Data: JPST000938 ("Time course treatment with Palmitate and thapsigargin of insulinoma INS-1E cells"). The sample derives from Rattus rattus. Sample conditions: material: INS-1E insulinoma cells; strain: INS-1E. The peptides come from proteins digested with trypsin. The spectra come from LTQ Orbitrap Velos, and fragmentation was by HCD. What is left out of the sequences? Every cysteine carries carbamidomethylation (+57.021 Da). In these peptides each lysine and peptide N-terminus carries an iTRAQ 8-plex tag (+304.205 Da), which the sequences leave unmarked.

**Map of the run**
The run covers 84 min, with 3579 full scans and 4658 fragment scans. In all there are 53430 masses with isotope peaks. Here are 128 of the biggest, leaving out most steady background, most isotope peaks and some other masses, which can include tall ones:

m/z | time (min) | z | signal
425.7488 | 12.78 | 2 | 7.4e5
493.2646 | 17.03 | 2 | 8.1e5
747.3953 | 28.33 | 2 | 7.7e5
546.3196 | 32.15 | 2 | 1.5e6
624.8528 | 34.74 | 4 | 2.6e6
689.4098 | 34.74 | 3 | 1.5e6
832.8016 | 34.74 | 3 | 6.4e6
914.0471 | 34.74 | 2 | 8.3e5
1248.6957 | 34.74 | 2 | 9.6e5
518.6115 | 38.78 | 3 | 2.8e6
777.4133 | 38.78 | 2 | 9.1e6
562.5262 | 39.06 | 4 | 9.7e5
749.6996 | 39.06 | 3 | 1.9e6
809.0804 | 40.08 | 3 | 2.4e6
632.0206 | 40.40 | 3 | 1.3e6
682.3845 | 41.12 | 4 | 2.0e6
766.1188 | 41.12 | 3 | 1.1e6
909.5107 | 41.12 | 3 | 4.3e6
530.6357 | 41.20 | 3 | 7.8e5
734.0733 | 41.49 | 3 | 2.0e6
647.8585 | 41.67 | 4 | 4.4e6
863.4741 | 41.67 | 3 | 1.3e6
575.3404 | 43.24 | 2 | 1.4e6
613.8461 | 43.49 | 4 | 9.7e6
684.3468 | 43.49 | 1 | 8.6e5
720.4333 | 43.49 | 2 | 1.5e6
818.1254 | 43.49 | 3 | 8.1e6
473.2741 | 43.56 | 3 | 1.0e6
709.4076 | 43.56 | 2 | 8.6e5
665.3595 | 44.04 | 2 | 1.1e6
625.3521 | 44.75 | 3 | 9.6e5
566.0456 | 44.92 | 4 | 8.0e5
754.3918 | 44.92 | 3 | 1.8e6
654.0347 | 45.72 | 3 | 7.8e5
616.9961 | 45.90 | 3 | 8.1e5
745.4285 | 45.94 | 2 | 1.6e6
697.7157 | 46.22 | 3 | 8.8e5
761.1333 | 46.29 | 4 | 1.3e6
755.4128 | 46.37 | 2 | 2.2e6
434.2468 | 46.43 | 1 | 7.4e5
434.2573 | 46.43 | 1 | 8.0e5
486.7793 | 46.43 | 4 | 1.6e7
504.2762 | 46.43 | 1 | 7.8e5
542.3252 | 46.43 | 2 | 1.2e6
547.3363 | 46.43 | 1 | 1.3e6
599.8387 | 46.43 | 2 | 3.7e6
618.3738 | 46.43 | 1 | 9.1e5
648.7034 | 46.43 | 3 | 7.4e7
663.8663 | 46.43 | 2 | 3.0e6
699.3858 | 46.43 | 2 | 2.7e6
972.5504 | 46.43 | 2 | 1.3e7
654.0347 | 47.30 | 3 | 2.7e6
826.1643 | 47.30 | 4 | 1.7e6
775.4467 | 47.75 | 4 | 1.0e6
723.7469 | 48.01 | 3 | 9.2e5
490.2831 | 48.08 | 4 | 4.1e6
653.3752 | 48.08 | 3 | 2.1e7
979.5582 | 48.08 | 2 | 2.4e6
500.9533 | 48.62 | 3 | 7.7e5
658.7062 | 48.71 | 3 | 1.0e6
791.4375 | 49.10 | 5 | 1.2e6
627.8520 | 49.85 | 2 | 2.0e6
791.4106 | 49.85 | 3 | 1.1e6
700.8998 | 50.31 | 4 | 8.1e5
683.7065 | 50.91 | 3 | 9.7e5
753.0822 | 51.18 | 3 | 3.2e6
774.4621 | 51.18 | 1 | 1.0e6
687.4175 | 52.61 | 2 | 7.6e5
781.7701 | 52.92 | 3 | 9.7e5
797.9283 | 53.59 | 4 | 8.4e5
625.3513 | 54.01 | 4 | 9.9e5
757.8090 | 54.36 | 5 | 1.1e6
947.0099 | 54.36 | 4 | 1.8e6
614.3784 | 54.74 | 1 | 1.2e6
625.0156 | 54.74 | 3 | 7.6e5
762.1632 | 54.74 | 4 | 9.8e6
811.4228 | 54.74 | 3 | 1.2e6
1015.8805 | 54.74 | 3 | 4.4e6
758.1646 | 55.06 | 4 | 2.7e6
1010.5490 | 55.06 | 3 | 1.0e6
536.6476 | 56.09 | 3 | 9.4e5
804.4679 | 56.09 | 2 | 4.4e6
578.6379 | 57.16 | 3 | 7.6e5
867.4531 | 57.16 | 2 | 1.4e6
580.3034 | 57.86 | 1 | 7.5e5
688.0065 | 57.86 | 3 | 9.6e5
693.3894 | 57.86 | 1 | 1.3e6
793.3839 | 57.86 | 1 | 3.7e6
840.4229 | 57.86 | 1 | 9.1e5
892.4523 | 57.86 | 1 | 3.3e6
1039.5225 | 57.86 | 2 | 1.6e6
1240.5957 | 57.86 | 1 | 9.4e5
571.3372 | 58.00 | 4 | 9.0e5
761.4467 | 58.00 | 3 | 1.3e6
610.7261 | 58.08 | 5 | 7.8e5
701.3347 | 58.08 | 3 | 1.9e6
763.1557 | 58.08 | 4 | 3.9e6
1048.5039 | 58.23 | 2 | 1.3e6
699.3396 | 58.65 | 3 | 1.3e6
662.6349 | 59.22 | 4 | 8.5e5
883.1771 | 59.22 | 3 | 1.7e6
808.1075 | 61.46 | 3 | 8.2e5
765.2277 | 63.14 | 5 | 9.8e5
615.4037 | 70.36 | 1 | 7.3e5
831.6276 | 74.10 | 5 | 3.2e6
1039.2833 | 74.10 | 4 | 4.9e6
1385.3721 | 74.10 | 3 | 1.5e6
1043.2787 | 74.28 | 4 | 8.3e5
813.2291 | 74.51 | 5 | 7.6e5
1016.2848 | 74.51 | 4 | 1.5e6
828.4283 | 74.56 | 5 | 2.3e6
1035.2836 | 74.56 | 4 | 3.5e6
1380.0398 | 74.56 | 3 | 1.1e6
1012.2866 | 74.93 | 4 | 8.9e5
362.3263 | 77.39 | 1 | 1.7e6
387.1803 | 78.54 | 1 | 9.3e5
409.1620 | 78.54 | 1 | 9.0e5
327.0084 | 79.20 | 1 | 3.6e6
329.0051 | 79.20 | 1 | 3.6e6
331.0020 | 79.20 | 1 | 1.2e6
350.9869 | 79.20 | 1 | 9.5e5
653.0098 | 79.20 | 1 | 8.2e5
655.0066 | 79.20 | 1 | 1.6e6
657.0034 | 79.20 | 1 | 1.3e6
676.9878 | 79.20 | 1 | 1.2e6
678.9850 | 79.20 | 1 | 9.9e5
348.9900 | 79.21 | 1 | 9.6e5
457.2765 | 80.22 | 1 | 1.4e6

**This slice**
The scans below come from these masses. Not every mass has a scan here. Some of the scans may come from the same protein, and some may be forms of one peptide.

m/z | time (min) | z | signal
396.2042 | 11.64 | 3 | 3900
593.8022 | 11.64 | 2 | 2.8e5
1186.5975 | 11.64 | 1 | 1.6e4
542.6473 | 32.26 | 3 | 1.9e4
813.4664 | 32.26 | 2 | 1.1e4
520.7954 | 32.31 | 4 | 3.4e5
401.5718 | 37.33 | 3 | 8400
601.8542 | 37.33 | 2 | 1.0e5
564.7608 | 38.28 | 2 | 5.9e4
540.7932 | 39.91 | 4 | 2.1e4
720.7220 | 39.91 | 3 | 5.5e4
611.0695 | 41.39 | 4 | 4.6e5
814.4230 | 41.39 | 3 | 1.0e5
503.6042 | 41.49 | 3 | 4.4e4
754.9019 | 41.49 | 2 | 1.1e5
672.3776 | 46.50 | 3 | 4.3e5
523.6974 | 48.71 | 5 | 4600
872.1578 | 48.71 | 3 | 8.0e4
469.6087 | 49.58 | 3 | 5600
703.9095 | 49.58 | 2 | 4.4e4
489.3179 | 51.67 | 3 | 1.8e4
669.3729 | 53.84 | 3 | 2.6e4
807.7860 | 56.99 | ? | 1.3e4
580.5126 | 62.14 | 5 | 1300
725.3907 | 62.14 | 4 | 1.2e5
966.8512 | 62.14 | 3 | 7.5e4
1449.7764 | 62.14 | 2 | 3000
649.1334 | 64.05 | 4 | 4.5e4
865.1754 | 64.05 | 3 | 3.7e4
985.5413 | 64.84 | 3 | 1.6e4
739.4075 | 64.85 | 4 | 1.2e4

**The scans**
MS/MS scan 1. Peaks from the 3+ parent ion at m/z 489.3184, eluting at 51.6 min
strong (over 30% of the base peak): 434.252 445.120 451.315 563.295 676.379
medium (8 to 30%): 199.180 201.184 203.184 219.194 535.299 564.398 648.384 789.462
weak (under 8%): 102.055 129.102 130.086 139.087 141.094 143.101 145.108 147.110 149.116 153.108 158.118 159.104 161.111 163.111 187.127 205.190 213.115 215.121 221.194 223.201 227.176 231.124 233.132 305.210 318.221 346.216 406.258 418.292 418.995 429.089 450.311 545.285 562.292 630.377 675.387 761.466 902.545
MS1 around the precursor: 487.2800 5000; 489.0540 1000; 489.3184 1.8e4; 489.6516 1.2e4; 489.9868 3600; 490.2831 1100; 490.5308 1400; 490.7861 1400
What each peak is: 102.055: imm E, 199.180: internal-IL-CO, 227.176: internal-IL, 305.210: cleaved tag, 406.258: a1, 434.252: b1, 451.315: y1, 535.299: a2, 545.285: b2-H2O, 563.295: b2, 564.398: y2, 648.384: a3, 676.379: b3, 761.466: a4, 789.462: b4, 902.545: b5
Top candidate: EEILLIK
Posterior probability: 95%
From: Multifunctional protein CAD (Cad, A6HA81, Rattus norvegicus)

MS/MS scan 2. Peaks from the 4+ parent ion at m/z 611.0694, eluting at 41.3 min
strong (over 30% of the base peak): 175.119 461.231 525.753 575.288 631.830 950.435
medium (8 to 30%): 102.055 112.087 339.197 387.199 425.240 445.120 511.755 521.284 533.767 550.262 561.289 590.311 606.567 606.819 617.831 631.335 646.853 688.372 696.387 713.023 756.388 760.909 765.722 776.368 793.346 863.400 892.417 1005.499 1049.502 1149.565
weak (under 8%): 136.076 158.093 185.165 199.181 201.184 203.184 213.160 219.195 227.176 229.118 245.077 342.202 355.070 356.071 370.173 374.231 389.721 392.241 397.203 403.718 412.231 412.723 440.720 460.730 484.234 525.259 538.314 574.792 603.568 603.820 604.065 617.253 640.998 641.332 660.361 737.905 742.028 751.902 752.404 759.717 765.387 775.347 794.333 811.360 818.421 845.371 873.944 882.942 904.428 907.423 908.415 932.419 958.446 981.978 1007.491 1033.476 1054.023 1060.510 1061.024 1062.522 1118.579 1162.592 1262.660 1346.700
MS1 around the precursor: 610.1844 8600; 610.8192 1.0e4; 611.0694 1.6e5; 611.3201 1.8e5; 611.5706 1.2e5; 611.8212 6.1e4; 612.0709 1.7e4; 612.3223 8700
What each peak is: 102.055: imm E, 112.087: imm R-NH3, 136.076: imm Y, 158.093: y1-NH3, 175.119: y1, 185.165: internal-VL-CO, 199.181: internal-LL-CO, 213.160: internal-VL, 227.176: internal-LL, 229.118: internal-EV, 245.077: internal-ED, 339.197: b3^2, 342.202: internal-EVL, 370.173: y3-NH3, 387.199: y3, 392.241: b1, 397.203: y6^2, 403.718: b4^2, 440.720: y7^2, 461.231: b5^2, 484.234: y8^2, 521.284: b2, 525.259: y9-NH3^2, 525.753: b6^2, 533.767: y9^2, 550.262: y4, 575.288: b7^2, 590.311: y10^2, 606.567: precursor-H2O^4, 606.819: precursor-NH3^4, 631.335: b14^3, 631.830: b8^2, 640.998: y16^3, 641.332: y16^3 M+1, 646.853: y11^2, 660.361: b3-NH3, 688.372: b9^2, 696.387: y12^2, 737.905: b10^2, 751.902: y13-H2O^2, 752.404: y13-NH3^2, 756.388: b17^3, 760.909: y13^2, 776.368: y6-NH3, 818.421: y14^2, 863.400: y7-NH3, 873.944: y15-H2O^2, 882.942: y15^2, 904.428: b5-NH3, 950.435: y8-NH3, 1033.476: b6-NH3, 1049.502: y9-NH3, 1149.565: b7, 1162.592: y10-NH3, 1262.660: b8
Top candidate: SEREDEVLLVSSSRYPDR
Posterior probability: 99%
From: Diphosphoinositol polyphosphate phosphohydrolase 3-alpha (Nudt11, D3ZYH3, Rattus norvegicus)

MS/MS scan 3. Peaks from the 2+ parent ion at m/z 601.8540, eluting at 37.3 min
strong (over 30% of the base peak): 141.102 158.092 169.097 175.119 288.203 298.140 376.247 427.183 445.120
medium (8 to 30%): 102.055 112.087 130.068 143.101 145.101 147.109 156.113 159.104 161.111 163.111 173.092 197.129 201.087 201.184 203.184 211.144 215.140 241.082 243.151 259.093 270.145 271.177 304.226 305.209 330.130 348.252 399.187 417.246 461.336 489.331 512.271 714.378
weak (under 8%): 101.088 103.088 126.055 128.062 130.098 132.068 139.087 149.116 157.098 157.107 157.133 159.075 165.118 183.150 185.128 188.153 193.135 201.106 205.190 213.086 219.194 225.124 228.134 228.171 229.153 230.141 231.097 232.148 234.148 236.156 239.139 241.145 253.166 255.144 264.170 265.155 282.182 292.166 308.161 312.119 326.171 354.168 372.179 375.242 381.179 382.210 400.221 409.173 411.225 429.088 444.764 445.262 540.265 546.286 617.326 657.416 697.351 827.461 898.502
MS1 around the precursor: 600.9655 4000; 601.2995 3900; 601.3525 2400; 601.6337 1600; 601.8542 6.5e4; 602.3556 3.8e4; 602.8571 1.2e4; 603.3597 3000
What each peak is: 102.055: imm E, 112.087: imm R-NH3, 157.107: y1-H2O, 158.092: y1-NH3, 175.119: y1, 271.177: y2-NH3, 282.182: internal-LPA, 288.203: y2, 298.140: internal-PAE, 305.209: cleaved tag, 312.119: internal-AEE-H2O, 330.130: internal-AEE, 348.252: a1, 354.168: internal-EEI-H2O, 372.179: internal-EEI, 376.247: b1, 400.221: y3-NH3, 411.225: internal-LPAE, 417.246: y3, 427.183: internal-PAEE, 461.336: a2, 489.331: b2, 540.265: internal-PAEEI, 546.286: y4, 617.326: y5, 657.416: b4, 697.351: y6-NH3, 714.378: y6, 827.461: y7
Top candidate: ALPAEEIR
Posterior probability: 99%
From: ATPase WRNIP1 (Wrnip1, Q8CG07, Rattus norvegicus)

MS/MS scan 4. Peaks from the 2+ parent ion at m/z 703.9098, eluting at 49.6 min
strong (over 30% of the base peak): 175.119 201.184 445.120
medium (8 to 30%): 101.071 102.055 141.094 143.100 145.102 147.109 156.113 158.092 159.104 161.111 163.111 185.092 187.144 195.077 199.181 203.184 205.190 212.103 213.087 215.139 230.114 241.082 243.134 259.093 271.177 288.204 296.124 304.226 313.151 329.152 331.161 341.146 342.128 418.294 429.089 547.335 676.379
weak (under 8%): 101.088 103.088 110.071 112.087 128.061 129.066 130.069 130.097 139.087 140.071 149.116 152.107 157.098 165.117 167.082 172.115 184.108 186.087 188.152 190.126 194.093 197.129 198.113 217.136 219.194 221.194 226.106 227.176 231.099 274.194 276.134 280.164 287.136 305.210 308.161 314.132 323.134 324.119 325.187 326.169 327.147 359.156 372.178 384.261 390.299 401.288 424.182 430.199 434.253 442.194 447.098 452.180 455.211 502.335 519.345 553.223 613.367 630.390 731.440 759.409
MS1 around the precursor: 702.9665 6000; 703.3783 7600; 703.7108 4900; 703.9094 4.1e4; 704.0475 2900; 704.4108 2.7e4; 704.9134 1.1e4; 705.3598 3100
What each peak is: 101.071: imm Q, 102.055: imm E, 112.087: imm R-NH3, 158.092: y1-NH3, 175.119: y1, 271.177: y2-NH3, 288.204: y2, 305.210: cleaved tag, 384.261: y3-NH3, 390.299: a1, 401.288: y3, 418.294: b1, 502.335: y4, 519.345: a2, 547.335: b2, 613.367: y5-NH3, 630.390: y5, 676.379: b3, 731.440: y6, 759.409: b4-H2O
Top candidate: LEETQTLLR
Posterior probability: 99%
From: Dynactin subunit 1 (Dctn1, P28023, Rattus norvegicus)

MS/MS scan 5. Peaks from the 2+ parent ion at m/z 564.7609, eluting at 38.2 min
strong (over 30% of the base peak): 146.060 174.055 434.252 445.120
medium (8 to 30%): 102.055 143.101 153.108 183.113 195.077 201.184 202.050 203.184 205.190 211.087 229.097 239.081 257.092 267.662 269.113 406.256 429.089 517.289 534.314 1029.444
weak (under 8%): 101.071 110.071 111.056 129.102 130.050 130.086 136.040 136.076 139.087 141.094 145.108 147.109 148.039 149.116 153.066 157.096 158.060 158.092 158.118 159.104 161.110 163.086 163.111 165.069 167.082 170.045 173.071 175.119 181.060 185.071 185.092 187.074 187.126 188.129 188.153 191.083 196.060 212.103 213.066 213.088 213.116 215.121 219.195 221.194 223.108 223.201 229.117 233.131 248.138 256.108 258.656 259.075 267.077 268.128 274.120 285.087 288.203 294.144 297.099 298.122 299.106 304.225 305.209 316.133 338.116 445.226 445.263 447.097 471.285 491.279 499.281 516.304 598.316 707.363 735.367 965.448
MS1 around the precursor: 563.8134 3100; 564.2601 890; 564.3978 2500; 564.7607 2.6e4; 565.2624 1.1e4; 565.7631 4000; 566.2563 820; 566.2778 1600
What each peak is: no assignments
Top candidate: not identified

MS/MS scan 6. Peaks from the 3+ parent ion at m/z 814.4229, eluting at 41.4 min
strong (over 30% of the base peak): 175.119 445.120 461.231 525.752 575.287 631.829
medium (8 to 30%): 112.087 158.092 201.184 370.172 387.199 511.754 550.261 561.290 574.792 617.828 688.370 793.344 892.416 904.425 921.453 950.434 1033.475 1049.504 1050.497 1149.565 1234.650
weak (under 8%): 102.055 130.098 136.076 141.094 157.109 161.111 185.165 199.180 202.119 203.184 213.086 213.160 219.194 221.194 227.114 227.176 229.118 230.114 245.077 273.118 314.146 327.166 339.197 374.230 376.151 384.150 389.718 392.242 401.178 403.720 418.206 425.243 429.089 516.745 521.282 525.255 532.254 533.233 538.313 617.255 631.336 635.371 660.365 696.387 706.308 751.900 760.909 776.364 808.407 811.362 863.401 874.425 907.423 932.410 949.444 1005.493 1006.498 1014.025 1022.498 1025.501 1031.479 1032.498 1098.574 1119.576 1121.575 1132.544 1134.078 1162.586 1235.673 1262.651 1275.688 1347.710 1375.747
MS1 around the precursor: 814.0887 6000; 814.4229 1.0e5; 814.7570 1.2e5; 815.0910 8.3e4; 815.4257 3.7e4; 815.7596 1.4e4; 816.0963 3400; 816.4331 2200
Same neutral mass as scan 2, at another charge and at about the same time. The peaks in common include scan 2's b8, b8^2, b9^2, y1, y3, y4, y12^2 and y13^2.
What each peak is: 102.055: imm E, 112.087: imm R-NH3, 136.076: imm Y, 157.109: y1-H2O, 158.092: y1-NH3, 175.119: y1, 185.165: internal-VL-CO, 199.180: internal-LL-CO, 213.086: internal-PD, 213.160: internal-VL, 227.176: internal-LL, 229.118: internal-EV, 245.077: internal-ED, 273.118: y2-NH3, 339.197: b3^2, 370.172: y3-NH3, 376.151: internal-YPD, 387.199: y3, 392.242: b1, 401.178: internal-RED, 403.720: b4^2, 418.206: internal-SSSR, 461.231: b5^2, 516.745: b6-H2O^2, 521.282: b2, 525.255: y9-NH3^2, 525.752: b6^2, 532.254: y4-H2O, 533.233: y4-NH3, 550.261: y4, 575.287: b7^2, 631.829: b8^2, 660.365: b3-NH3, 688.370: b9^2, 696.387: y12^2, 751.900: y13-H2O^2, 760.909: y13^2, 776.364: y6-NH3, 808.407: precursor-H2O^3, 863.401: y7-NH3, 874.425: y15-NH3^2, 904.425: b5-NH3, 921.453: b5, 949.444: y8-H2O, 950.434: y8-NH3, 1022.498: a6, 1025.501: y17^2, 1032.498: b6-H2O, 1033.475: b6-NH3, 1049.504: y9-NH3, 1050.497: b6, 1121.575: a7, 1132.544: b7-NH3, 1134.078: b17^2, 1149.565: b7, 1162.586: y10-NH3, 1234.650: a8, 1235.673: a8 M+1, 1262.651: b8, 1375.747: b9
Top candidate: SEREDEVLLVSSSRYPDR
Posterior probability: 99%
From: Diphosphoinositol polyphosphate phosphohydrolase 3-alpha (Nudt11, D3ZYH3, Rattus norvegicus)

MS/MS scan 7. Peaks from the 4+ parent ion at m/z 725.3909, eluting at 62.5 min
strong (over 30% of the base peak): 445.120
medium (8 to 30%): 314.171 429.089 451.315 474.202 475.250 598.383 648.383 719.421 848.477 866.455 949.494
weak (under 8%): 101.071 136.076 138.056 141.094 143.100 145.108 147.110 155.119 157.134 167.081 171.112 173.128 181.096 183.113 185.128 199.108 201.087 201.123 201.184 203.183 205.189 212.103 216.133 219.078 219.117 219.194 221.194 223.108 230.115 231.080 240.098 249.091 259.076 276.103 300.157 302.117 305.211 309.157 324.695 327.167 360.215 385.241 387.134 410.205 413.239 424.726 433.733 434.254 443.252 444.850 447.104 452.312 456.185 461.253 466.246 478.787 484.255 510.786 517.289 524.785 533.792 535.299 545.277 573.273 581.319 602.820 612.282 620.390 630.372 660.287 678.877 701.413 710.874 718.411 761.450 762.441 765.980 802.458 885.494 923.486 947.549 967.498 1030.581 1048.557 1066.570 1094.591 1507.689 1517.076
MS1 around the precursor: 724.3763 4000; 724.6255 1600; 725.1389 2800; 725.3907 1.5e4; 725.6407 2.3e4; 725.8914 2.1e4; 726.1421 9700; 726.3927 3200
What each peak is: 101.071: imm Q, 136.076: imm Y, 300.157: internal-AEV, 305.211: cleaved tag, 309.157: internal-PTQ-H2O, 314.171: internal-LAE, 327.167: internal-PTQ, 385.241: internal-TVLA, 413.239: internal-VLAE, 434.254: b1, 451.315: y1, 452.312: y1 M+1, 474.202: internal-PTQM(+15.99), 517.289: b2-H2O, 535.299: b2, 573.273: internal-PTQM(+15.99)V, 598.383: y2, 602.820: y7-H2O^2, 620.390: a3, 630.372: b3-H2O, 648.383: b3, 678.877: y9-CH4SO^2, 701.413: b4-H2O, 710.874: y9^2, 719.421: b4, 761.450: y3, 762.441: y3 M+1, 802.458: b5-CH4SO, 848.477: y4, 866.455: b5, 947.549: y5, 949.494: b6-H2O, 967.498: b6, 1030.581: y6-CH4SO, 1048.557: b7-H2O, 1066.570: b7
Top candidate: ETLAM(+15.99)TVLAEVPTQM(+15.99)VSYFK
Posterior probability: 99%
From: Copine-1 (Cpne1, D4A1R8, Rattus norvegicus)

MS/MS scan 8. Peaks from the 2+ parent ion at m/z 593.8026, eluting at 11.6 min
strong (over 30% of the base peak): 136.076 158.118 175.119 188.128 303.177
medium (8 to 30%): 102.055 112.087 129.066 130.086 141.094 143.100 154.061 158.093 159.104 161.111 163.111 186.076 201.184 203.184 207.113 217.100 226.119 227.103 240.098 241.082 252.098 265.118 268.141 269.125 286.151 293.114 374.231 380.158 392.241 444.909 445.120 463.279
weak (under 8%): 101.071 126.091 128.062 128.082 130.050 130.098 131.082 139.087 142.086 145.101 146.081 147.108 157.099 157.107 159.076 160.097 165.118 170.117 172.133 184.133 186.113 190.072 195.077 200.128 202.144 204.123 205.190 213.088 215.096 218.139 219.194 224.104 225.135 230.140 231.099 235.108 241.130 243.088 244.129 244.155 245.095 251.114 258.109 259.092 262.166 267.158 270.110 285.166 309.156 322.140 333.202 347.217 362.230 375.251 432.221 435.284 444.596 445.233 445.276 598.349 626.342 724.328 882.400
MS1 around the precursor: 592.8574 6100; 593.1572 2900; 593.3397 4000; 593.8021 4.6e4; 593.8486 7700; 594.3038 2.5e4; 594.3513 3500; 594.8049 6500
What each peak is: 101.071: imm Q, 102.055: imm E, 112.087: imm R-NH3, 136.076: imm Y, 157.107: y1-H2O, 158.093: y1-NH3, 175.119: y1, 285.166: y2-H2O, 286.151: y2-NH3, 303.177: y2, 392.241: b1, 432.221: y3, 435.284: a2, 445.276: b2-H2O, 463.279: b2, 598.349: a3, 626.342: b3, 724.328: y5
Top candidate: SAYEEQR
Posterior probability: 99%
From: Eukaryotic translation initiation factor 3 subunit A (Eif3a, Q1JU68, Rattus norvegicus)

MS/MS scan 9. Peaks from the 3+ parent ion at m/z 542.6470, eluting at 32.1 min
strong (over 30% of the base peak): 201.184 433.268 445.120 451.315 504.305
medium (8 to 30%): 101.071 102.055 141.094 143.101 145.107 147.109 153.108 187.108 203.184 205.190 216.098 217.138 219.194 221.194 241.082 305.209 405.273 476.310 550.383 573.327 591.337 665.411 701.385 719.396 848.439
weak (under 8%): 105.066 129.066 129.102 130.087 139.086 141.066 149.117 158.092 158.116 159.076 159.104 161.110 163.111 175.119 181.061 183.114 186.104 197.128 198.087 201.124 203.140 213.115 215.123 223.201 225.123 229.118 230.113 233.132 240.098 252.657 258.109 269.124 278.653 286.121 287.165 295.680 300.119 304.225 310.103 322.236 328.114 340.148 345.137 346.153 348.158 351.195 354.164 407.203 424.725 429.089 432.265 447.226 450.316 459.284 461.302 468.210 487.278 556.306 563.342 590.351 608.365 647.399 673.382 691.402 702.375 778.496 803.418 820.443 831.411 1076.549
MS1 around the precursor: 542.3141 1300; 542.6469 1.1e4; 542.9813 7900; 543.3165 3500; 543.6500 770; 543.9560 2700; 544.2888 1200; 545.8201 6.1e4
What each peak is: 101.071: imm Q, 102.055: imm E, 141.066: internal-AS-H2O, 159.076: internal-AS, 198.087: internal-SQ-H2O, 201.124: internal-LD-CO, 216.098: internal-SQ, 229.118: internal-LD, 230.113: internal-QE-CO, 240.098: internal-QE-H2O, 258.109: internal-QE, 305.209: cleaved tag, 345.137: internal-SQE, 405.273: a1, 433.268: b1, 451.315: y1, 476.310: a2, 487.278: b2-NH3, 504.305: b2, 550.383: y2, 563.342: a3, 573.327: b3-H2O, 591.337: b3, 647.399: y3-H2O, 665.411: y3, 691.402: a4, 701.385: b4-H2O, 702.375: b4-NH3, 719.396: b4, 778.496: y4, 820.443: a5, 831.411: b5-NH3, 848.439: b5, 1076.549: b7
Top candidate: QASQELDVK
Posterior probability: 99%
From: Transcriptional regulator ATRX (Atrx, A0A8I6GFB1, Rattus norvegicus)

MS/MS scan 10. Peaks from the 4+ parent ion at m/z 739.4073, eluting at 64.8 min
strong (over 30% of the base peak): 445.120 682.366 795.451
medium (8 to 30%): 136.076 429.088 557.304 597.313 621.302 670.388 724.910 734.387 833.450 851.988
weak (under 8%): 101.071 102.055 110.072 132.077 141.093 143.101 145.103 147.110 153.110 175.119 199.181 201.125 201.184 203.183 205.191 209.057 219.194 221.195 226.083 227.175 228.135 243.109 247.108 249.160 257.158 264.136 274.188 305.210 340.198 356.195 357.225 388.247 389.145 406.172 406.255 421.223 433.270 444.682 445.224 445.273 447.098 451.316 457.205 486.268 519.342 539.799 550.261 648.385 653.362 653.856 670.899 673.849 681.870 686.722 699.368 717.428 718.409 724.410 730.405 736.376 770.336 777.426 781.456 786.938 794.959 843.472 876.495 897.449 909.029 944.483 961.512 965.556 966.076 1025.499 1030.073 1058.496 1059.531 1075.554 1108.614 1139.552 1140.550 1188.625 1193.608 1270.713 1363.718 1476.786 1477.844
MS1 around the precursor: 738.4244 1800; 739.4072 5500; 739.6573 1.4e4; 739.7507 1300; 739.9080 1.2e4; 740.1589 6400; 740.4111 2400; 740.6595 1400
What each peak is: 101.071: imm Q, 102.055: imm E, 136.076: imm Y, 175.119: y1, 199.181: internal-II-CO, 227.175: internal-II, 228.135: internal-LN, 243.109: internal-NQ, 247.108: internal-M(+15.99)V, 257.158: y2-NH3, 274.188: y2, 305.210: cleaved tag, 356.195: internal-INQ, 357.225: y3-CH4SO, 406.172: internal-NQY, 421.223: y3, 433.270: b1, 486.268: y4-CH4SO, 539.799: b6^2, 550.261: y4, 557.304: y5-CH4SO, 597.313: b7^2, 621.302: y5, 653.856: b8^2, 670.388: y6-CH4SO, 673.849: b9-NH3^2, 682.366: b9^2, 730.405: b10-NH3^2, 734.387: y6, 786.938: b11-NH3^2, 795.451: b11^2, 833.450: y7-CH4SO, 843.472: b12-NH3^2, 851.988: b12^2, 897.449: y7, 961.512: y8-CH4SO, 965.556: b14^2, 1025.499: y8, 1075.554: y9-CH4SO, 1139.552: y9, 1140.550: y9 M+1, 1188.625: y10-CH4SO, 1193.608: b7, 1363.718: b9
Top candidate: QFLNRDDIGIILINQYIAEM(+15.99)VR
Posterior probability: 99%
From: V-type proton ATPase subunit F (Atp6v1f, P50408, Rattus norvegicus)

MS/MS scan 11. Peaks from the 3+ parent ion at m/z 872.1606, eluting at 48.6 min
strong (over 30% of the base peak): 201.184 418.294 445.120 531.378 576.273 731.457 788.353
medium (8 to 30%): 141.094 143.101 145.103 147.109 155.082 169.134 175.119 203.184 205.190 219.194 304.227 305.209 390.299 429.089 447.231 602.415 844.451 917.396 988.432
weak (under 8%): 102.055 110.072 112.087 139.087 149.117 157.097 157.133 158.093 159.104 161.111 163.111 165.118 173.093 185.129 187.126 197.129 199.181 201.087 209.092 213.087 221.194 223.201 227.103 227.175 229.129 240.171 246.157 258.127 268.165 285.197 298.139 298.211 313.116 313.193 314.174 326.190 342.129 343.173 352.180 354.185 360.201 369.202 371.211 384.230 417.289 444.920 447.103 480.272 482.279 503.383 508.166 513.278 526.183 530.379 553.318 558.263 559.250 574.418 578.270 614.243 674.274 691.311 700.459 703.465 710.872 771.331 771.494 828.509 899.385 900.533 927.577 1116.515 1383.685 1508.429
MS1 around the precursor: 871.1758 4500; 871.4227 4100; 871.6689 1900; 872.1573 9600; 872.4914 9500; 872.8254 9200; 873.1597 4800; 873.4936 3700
What each peak is: 102.055: imm E, 112.087: imm R-NH3, 155.082: internal-PG, 157.133: internal-LA-CO, 158.093: y1-NH3, 169.134: internal-PV-CO, 173.093: internal-AE-CO, 175.119: y1, 185.129: internal-LA, 197.129: internal-PV, 201.087: internal-AE, 209.092: internal-EP-H2O, 213.087: internal-PD, 227.103: internal-EP, 229.129: y2-NH3, 246.157: y2, 268.165: internal-PGI, 298.139: internal-AEP, 305.209: cleaved tag, 314.174: internal-LAE, 342.129: internal-EPD, 343.173: y3-NH3, 360.201: y3, 390.299: a1, 418.294: b1, 447.231: y4, 503.383: a2, 531.378: b2, 558.263: y5-H2O, 559.250: y5-NH3, 574.418: a3, 576.273: y5, 602.415: b3, 614.243: internal-PDESNA, 674.274: y6-NH3, 691.311: y6, 700.459: internal-PGIK, 703.465: a4, 710.872: y10^2, 731.457: b4, 771.331: y7-NH3, 771.494: internal-PGIKA, 788.353: y7, 828.509: b5, 844.451: y13^2, 899.385: y8-H2O, 900.533: internal-PGIKAE, 917.396: y8, 927.577: b6, 988.432: y9
Top candidate: LLAEPVPGIKAEPDESNAR
Posterior probability: 99%
From: Ubiquitin-conjugating enzyme E2 N (Ube2n, Q9EQX9, Rattus norvegicus)

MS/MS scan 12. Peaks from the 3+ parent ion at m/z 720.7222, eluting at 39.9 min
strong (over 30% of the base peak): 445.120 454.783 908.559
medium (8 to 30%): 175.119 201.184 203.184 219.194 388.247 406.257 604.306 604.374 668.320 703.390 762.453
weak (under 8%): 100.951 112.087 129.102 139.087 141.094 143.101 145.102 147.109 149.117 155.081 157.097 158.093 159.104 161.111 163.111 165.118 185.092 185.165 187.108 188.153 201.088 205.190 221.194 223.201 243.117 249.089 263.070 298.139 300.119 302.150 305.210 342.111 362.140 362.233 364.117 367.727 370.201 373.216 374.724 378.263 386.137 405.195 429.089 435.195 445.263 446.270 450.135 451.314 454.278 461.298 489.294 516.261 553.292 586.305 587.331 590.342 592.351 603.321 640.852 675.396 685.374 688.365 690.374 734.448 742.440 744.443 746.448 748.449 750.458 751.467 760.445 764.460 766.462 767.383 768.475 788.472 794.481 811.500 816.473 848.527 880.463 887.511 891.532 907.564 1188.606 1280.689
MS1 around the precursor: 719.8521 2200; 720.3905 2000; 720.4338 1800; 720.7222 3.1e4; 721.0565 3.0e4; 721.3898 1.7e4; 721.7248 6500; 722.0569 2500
What each peak is: 112.087: imm R-NH3, 158.093: y1-NH3, 175.119: y1, 302.150: internal-PGF, 305.210: cleaved tag, 362.140: internal-M(+15.99)DV, 378.263: a1, 406.257: b1, 446.270: y5-NH3^2, 454.783: y5^2, 489.294: b2-CH4SO, 553.292: b2, 640.852: y9^2, 668.320: b3, 703.390: b4-CH4SO, 734.448: internal-PGFK, 767.383: b4, 794.481: y4-NH3, 811.500: y4, 816.473: b5-CH4SO, 880.463: b5, 887.511: b6-CH4SO, 891.532: y5-NH3, 908.559: y5, 1188.606: b9-CH4SO, 1280.689: y9
Top candidate: TM(+15.99)DVIAEGDPGFKR
Posterior probability: 99%
From: Family with sequence similarity 114, member A2 (Fam114a2, A0ABK0LAK6, Rattus norvegicus)

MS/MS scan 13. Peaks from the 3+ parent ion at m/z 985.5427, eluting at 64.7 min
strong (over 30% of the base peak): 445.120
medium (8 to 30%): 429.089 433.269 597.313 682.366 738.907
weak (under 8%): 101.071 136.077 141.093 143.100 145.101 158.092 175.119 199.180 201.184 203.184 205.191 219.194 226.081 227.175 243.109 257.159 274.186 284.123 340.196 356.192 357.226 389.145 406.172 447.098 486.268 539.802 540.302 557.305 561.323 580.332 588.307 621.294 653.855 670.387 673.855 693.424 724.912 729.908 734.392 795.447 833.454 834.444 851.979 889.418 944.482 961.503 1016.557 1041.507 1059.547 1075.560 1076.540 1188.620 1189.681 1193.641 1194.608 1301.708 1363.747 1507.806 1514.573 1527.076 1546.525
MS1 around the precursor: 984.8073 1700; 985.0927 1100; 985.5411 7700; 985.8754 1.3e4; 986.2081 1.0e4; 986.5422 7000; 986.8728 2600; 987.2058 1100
Same neutral mass as scan 10, in a different charge state and at about the same time. Shared peaks include scan 10's b9, b9^2, b11^2, b12^2, y1, y2, y5 and y6.
What each peak is: 101.071: imm Q, 136.077: imm Y, 158.092: y1-NH3, 175.119: y1, 257.159: y2-NH3, 274.186: y2, 356.192: internal-INQ, 357.226: y3-CH4SO, 406.172: internal-NQY, 433.269: b1, 486.268: y4-CH4SO, 539.802: b6^2, 540.302: b6^2 M+1, 557.305: y5-CH4SO, 580.332: b2, 588.307: b7-H2O^2, 597.313: b7^2, 621.294: y5, 653.855: b8^2, 670.387: y6-CH4SO, 673.855: b9-NH3^2, 682.366: b9^2, 693.424: b3, 729.908: b10-H2O^2, 734.392: y6, 738.907: b10^2, 795.447: b11^2, 833.454: y7-CH4SO, 834.444: y7-CH4SO M+1, 851.979: b12^2, 961.503: y8-CH4SO, 1075.560: y9-CH4SO, 1188.620: y10-CH4SO, 1193.641: b7, 1301.708: y11-CH4SO, 1363.747: b9
Top candidate: QFLNRDDIGIILINQYIAEM(+15.99)VR
Posterior probability: 99%
From: V-type proton ATPase subunit F (Atp6v1f, P50408, Rattus norvegicus)

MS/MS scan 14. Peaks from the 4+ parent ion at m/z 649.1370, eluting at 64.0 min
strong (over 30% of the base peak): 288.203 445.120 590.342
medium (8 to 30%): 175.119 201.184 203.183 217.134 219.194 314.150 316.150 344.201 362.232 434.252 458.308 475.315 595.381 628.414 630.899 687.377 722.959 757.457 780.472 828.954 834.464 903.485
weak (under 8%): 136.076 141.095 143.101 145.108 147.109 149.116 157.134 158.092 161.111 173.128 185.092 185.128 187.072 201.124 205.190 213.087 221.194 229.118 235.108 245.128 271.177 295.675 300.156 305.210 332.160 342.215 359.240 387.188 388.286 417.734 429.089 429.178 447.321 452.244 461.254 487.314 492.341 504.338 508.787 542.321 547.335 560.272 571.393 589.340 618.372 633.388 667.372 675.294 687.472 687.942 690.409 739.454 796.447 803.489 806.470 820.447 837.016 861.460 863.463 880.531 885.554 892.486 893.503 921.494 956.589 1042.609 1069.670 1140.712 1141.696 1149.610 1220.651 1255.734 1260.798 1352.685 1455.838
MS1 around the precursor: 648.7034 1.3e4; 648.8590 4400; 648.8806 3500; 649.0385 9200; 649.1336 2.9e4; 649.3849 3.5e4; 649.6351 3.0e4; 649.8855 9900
What each peak is: 157.134: internal-AL-CO, 158.092: y1-NH3, 173.128: internal-SL-CO, 175.119: y1, 185.092: internal-DP-CO, 185.128: internal-AL, 187.072: internal-DA, 201.124: internal-SL, 213.087: internal-DP, 217.134: internal-PF-CO, 229.118: internal-ID, 235.108: internal-FS, 245.128: internal-PF, 271.177: y2-NH3, 288.203: y2, 300.156: internal-LDA, 305.210: cleaved tag, 314.150: internal-PFS-H2O, 316.150: internal-SLD, 332.160: internal-PFS, 342.215: y3-NH3, 359.240: y3, 362.232: b1, 387.188: internal-SLDA, 447.321: a2, 458.308: y4, 475.315: b2, 504.338: internal-AK, 560.272: internal-PFSLD, 571.393: y5, 590.342: b3, 595.381: y8^2, 628.414: y6, 630.899: y9^2, 633.388: internal-AKE, 690.409: internal-AKEG, 722.959: y11^2, 757.457: y7, 780.472: y12^2, 806.470: a5, 834.464: b5, 837.016: y13^2, 880.531: y14^2, 893.503: a6, 903.485: b6-H2O, 921.494: b6, 1149.610: b8, 1220.651: b9, 1260.798: y9
Top candidate: GIDPFSLDALAKEGIVALR
Posterior probability: 90%
From: T-complex protein 1 subunit zeta (Cct6a, F7ELS2, Rattus norvegicus)

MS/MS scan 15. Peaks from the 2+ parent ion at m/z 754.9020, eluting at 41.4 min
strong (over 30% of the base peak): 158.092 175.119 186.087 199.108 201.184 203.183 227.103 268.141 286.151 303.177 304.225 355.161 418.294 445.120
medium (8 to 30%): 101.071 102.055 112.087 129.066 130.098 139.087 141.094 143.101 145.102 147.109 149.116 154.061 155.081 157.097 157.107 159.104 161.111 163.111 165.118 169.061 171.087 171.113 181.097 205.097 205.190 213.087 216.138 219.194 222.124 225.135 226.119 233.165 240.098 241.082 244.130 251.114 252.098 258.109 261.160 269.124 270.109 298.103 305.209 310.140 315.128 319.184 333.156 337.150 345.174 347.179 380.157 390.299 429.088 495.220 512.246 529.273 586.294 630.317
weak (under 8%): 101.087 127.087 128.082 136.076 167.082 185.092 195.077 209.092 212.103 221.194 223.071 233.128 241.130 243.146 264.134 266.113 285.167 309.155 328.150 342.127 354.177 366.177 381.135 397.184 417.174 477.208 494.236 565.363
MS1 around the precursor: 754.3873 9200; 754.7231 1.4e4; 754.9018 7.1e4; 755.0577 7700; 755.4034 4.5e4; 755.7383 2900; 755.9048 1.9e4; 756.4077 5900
What each peak is: 101.071: imm Q, 102.055: imm E, 112.087: imm R-NH3, 157.107: y1-H2O, 158.092: y1-NH3, 175.119: y1, 285.167: y2-H2O, 286.151: y2-NH3, 303.177: y2, 305.209: cleaved tag, 310.140: internal-ETP-H2O, 315.128: internal-GQE, 328.150: internal-ETP, 333.156: internal-FGQ, 337.150: internal-PEQ-H2O, 355.161: internal-PEQ, 390.299: a1, 418.294: b1, 512.246: y4-NH3, 529.273: y4, 565.363: b2, 630.317: y5
Top candidate: LFGQETPEQR
Posterior probability: 99%
From: Sorting nexin-4 (Snx4, A0A8I6AAD8, Rattus norvegicus)

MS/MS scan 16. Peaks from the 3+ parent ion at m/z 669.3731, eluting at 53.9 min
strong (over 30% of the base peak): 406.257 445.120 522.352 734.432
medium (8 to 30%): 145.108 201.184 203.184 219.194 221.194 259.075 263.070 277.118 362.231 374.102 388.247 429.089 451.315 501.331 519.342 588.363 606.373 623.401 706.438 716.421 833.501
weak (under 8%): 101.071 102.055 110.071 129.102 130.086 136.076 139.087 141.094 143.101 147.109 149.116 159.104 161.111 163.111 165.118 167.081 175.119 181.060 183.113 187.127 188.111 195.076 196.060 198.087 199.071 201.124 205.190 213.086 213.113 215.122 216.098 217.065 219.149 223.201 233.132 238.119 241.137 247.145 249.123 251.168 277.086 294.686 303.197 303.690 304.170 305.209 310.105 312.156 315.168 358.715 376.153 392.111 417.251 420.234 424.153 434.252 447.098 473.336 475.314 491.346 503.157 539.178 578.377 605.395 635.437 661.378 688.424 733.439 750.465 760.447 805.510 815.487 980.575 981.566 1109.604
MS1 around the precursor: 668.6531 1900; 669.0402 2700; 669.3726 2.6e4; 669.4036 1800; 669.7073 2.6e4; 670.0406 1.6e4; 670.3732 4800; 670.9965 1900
What each peak is: 101.071: imm Q, 102.055: imm E, 305.209: cleaved tag, 315.168: internal-SQV, 374.102: internal-EM(+15.99)D-H2O, 376.153: internal-M(+15.99)DI, 392.111: internal-EM(+15.99)D, 406.257: b1, 424.153: internal-FEM(+15.99), 451.315: y1, 491.346: a2, 501.331: b2-H2O, 519.342: b2, 522.352: y2, 539.178: internal-FEM(+15.99)D, 578.377: a3, 588.363: b3-H2O, 606.373: b3, 635.437: y3, 706.438: a4, 716.421: b4-H2O, 733.439: y4-NH3, 734.432: b4, 750.465: y4, 805.510: a5, 815.487: b5-H2O, 833.501: b5, 980.575: b6, 981.566: b6 M+1, 1109.604: b7
Top candidate: TISQVFEM(+15.99)DIAK
Posterior probability: 99%
From: TBC1 domain family member 1 (Tbc1d1, A0A8I5ZMX5, Rattus norvegicus)

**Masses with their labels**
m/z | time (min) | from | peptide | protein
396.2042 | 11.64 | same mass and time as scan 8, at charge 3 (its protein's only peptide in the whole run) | SAYEEQR | Eif3a (rests on one peptide)
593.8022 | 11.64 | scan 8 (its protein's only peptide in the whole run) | SAYEEQR | Eif3a (rests on one peptide)
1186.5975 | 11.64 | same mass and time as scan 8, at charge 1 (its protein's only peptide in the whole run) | SAYEEQR | Eif3a (rests on one peptide)
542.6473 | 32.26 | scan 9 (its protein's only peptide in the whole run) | QASQELDVK | Atrx (rests on one peptide)
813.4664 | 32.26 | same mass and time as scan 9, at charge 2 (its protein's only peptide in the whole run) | QASQELDVK | Atrx (rests on one peptide)
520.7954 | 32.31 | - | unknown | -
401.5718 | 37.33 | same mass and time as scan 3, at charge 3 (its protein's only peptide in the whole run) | ALPAEEIR | Wrnip1 (rests on one peptide)
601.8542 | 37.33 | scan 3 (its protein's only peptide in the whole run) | ALPAEEIR | Wrnip1 (rests on one peptide)
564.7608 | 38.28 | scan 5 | unknown | -
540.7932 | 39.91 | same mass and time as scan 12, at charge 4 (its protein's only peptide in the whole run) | TM(+15.99)DVIAEGDPGFKR | Fam114a2 (rests on one peptide)
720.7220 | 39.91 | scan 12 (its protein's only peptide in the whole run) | TM(+15.99)DVIAEGDPGFKR | Fam114a2 (rests on one peptide)
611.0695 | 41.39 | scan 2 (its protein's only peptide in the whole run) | SEREDEVLLVSSSRYPDR | Nudt11 (rests on one peptide)
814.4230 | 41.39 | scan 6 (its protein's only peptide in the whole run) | SEREDEVLLVSSSRYPDR | Nudt11 (rests on one peptide)
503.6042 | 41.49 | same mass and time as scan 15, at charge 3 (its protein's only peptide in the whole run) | LFGQETPEQR | Snx4 (rests on one peptide)
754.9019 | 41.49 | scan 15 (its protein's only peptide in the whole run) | LFGQETPEQR | Snx4 (rests on one peptide)
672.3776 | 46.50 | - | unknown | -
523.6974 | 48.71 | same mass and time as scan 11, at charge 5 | LLAEPVPGIKAEPDESNAR | Ube2n
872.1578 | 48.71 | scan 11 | LLAEPVPGIKAEPDESNAR | Ube2n
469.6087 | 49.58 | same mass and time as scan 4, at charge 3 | LEETQTLLR | Dctn1
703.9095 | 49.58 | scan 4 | LEETQTLLR | Dctn1
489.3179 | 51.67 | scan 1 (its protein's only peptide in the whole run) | EEILLIK | Cad (rests on one peptide)
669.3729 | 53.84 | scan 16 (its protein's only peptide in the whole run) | TISQVFEM(+15.99)DIAK | Tbc1d1 (rests on one peptide)
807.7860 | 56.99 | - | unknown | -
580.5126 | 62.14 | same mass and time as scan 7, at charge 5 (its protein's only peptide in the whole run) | ETLAM(+15.99)TVLAEVPTQM(+15.99)VSYFK | Cpne1 (rests on one peptide)
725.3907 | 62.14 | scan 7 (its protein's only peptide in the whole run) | ETLAM(+15.99)TVLAEVPTQM(+15.99)VSYFK | Cpne1 (rests on one peptide)
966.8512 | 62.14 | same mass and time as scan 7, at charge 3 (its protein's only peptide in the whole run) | ETLAM(+15.99)TVLAEVPTQM(+15.99)VSYFK | Cpne1 (rests on one peptide)
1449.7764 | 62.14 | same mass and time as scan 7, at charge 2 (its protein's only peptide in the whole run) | ETLAM(+15.99)TVLAEVPTQM(+15.99)VSYFK | Cpne1 (rests on one peptide)
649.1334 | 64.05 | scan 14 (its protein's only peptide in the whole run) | GIDPFSLDALAKEGIVALR | Cct6a (rests on one peptide)
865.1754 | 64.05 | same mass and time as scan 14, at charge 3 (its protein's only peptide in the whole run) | GIDPFSLDALAKEGIVALR | Cct6a (rests on one peptide)
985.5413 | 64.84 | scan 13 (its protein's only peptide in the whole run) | QFLNRDDIGIILINQYIAEM(+15.99)VR | Atp6v1f (rests on one peptide)
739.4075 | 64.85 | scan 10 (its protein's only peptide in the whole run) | QFLNRDDIGIILINQYIAEM(+15.99)VR | Atp6v1f (rests on one peptide)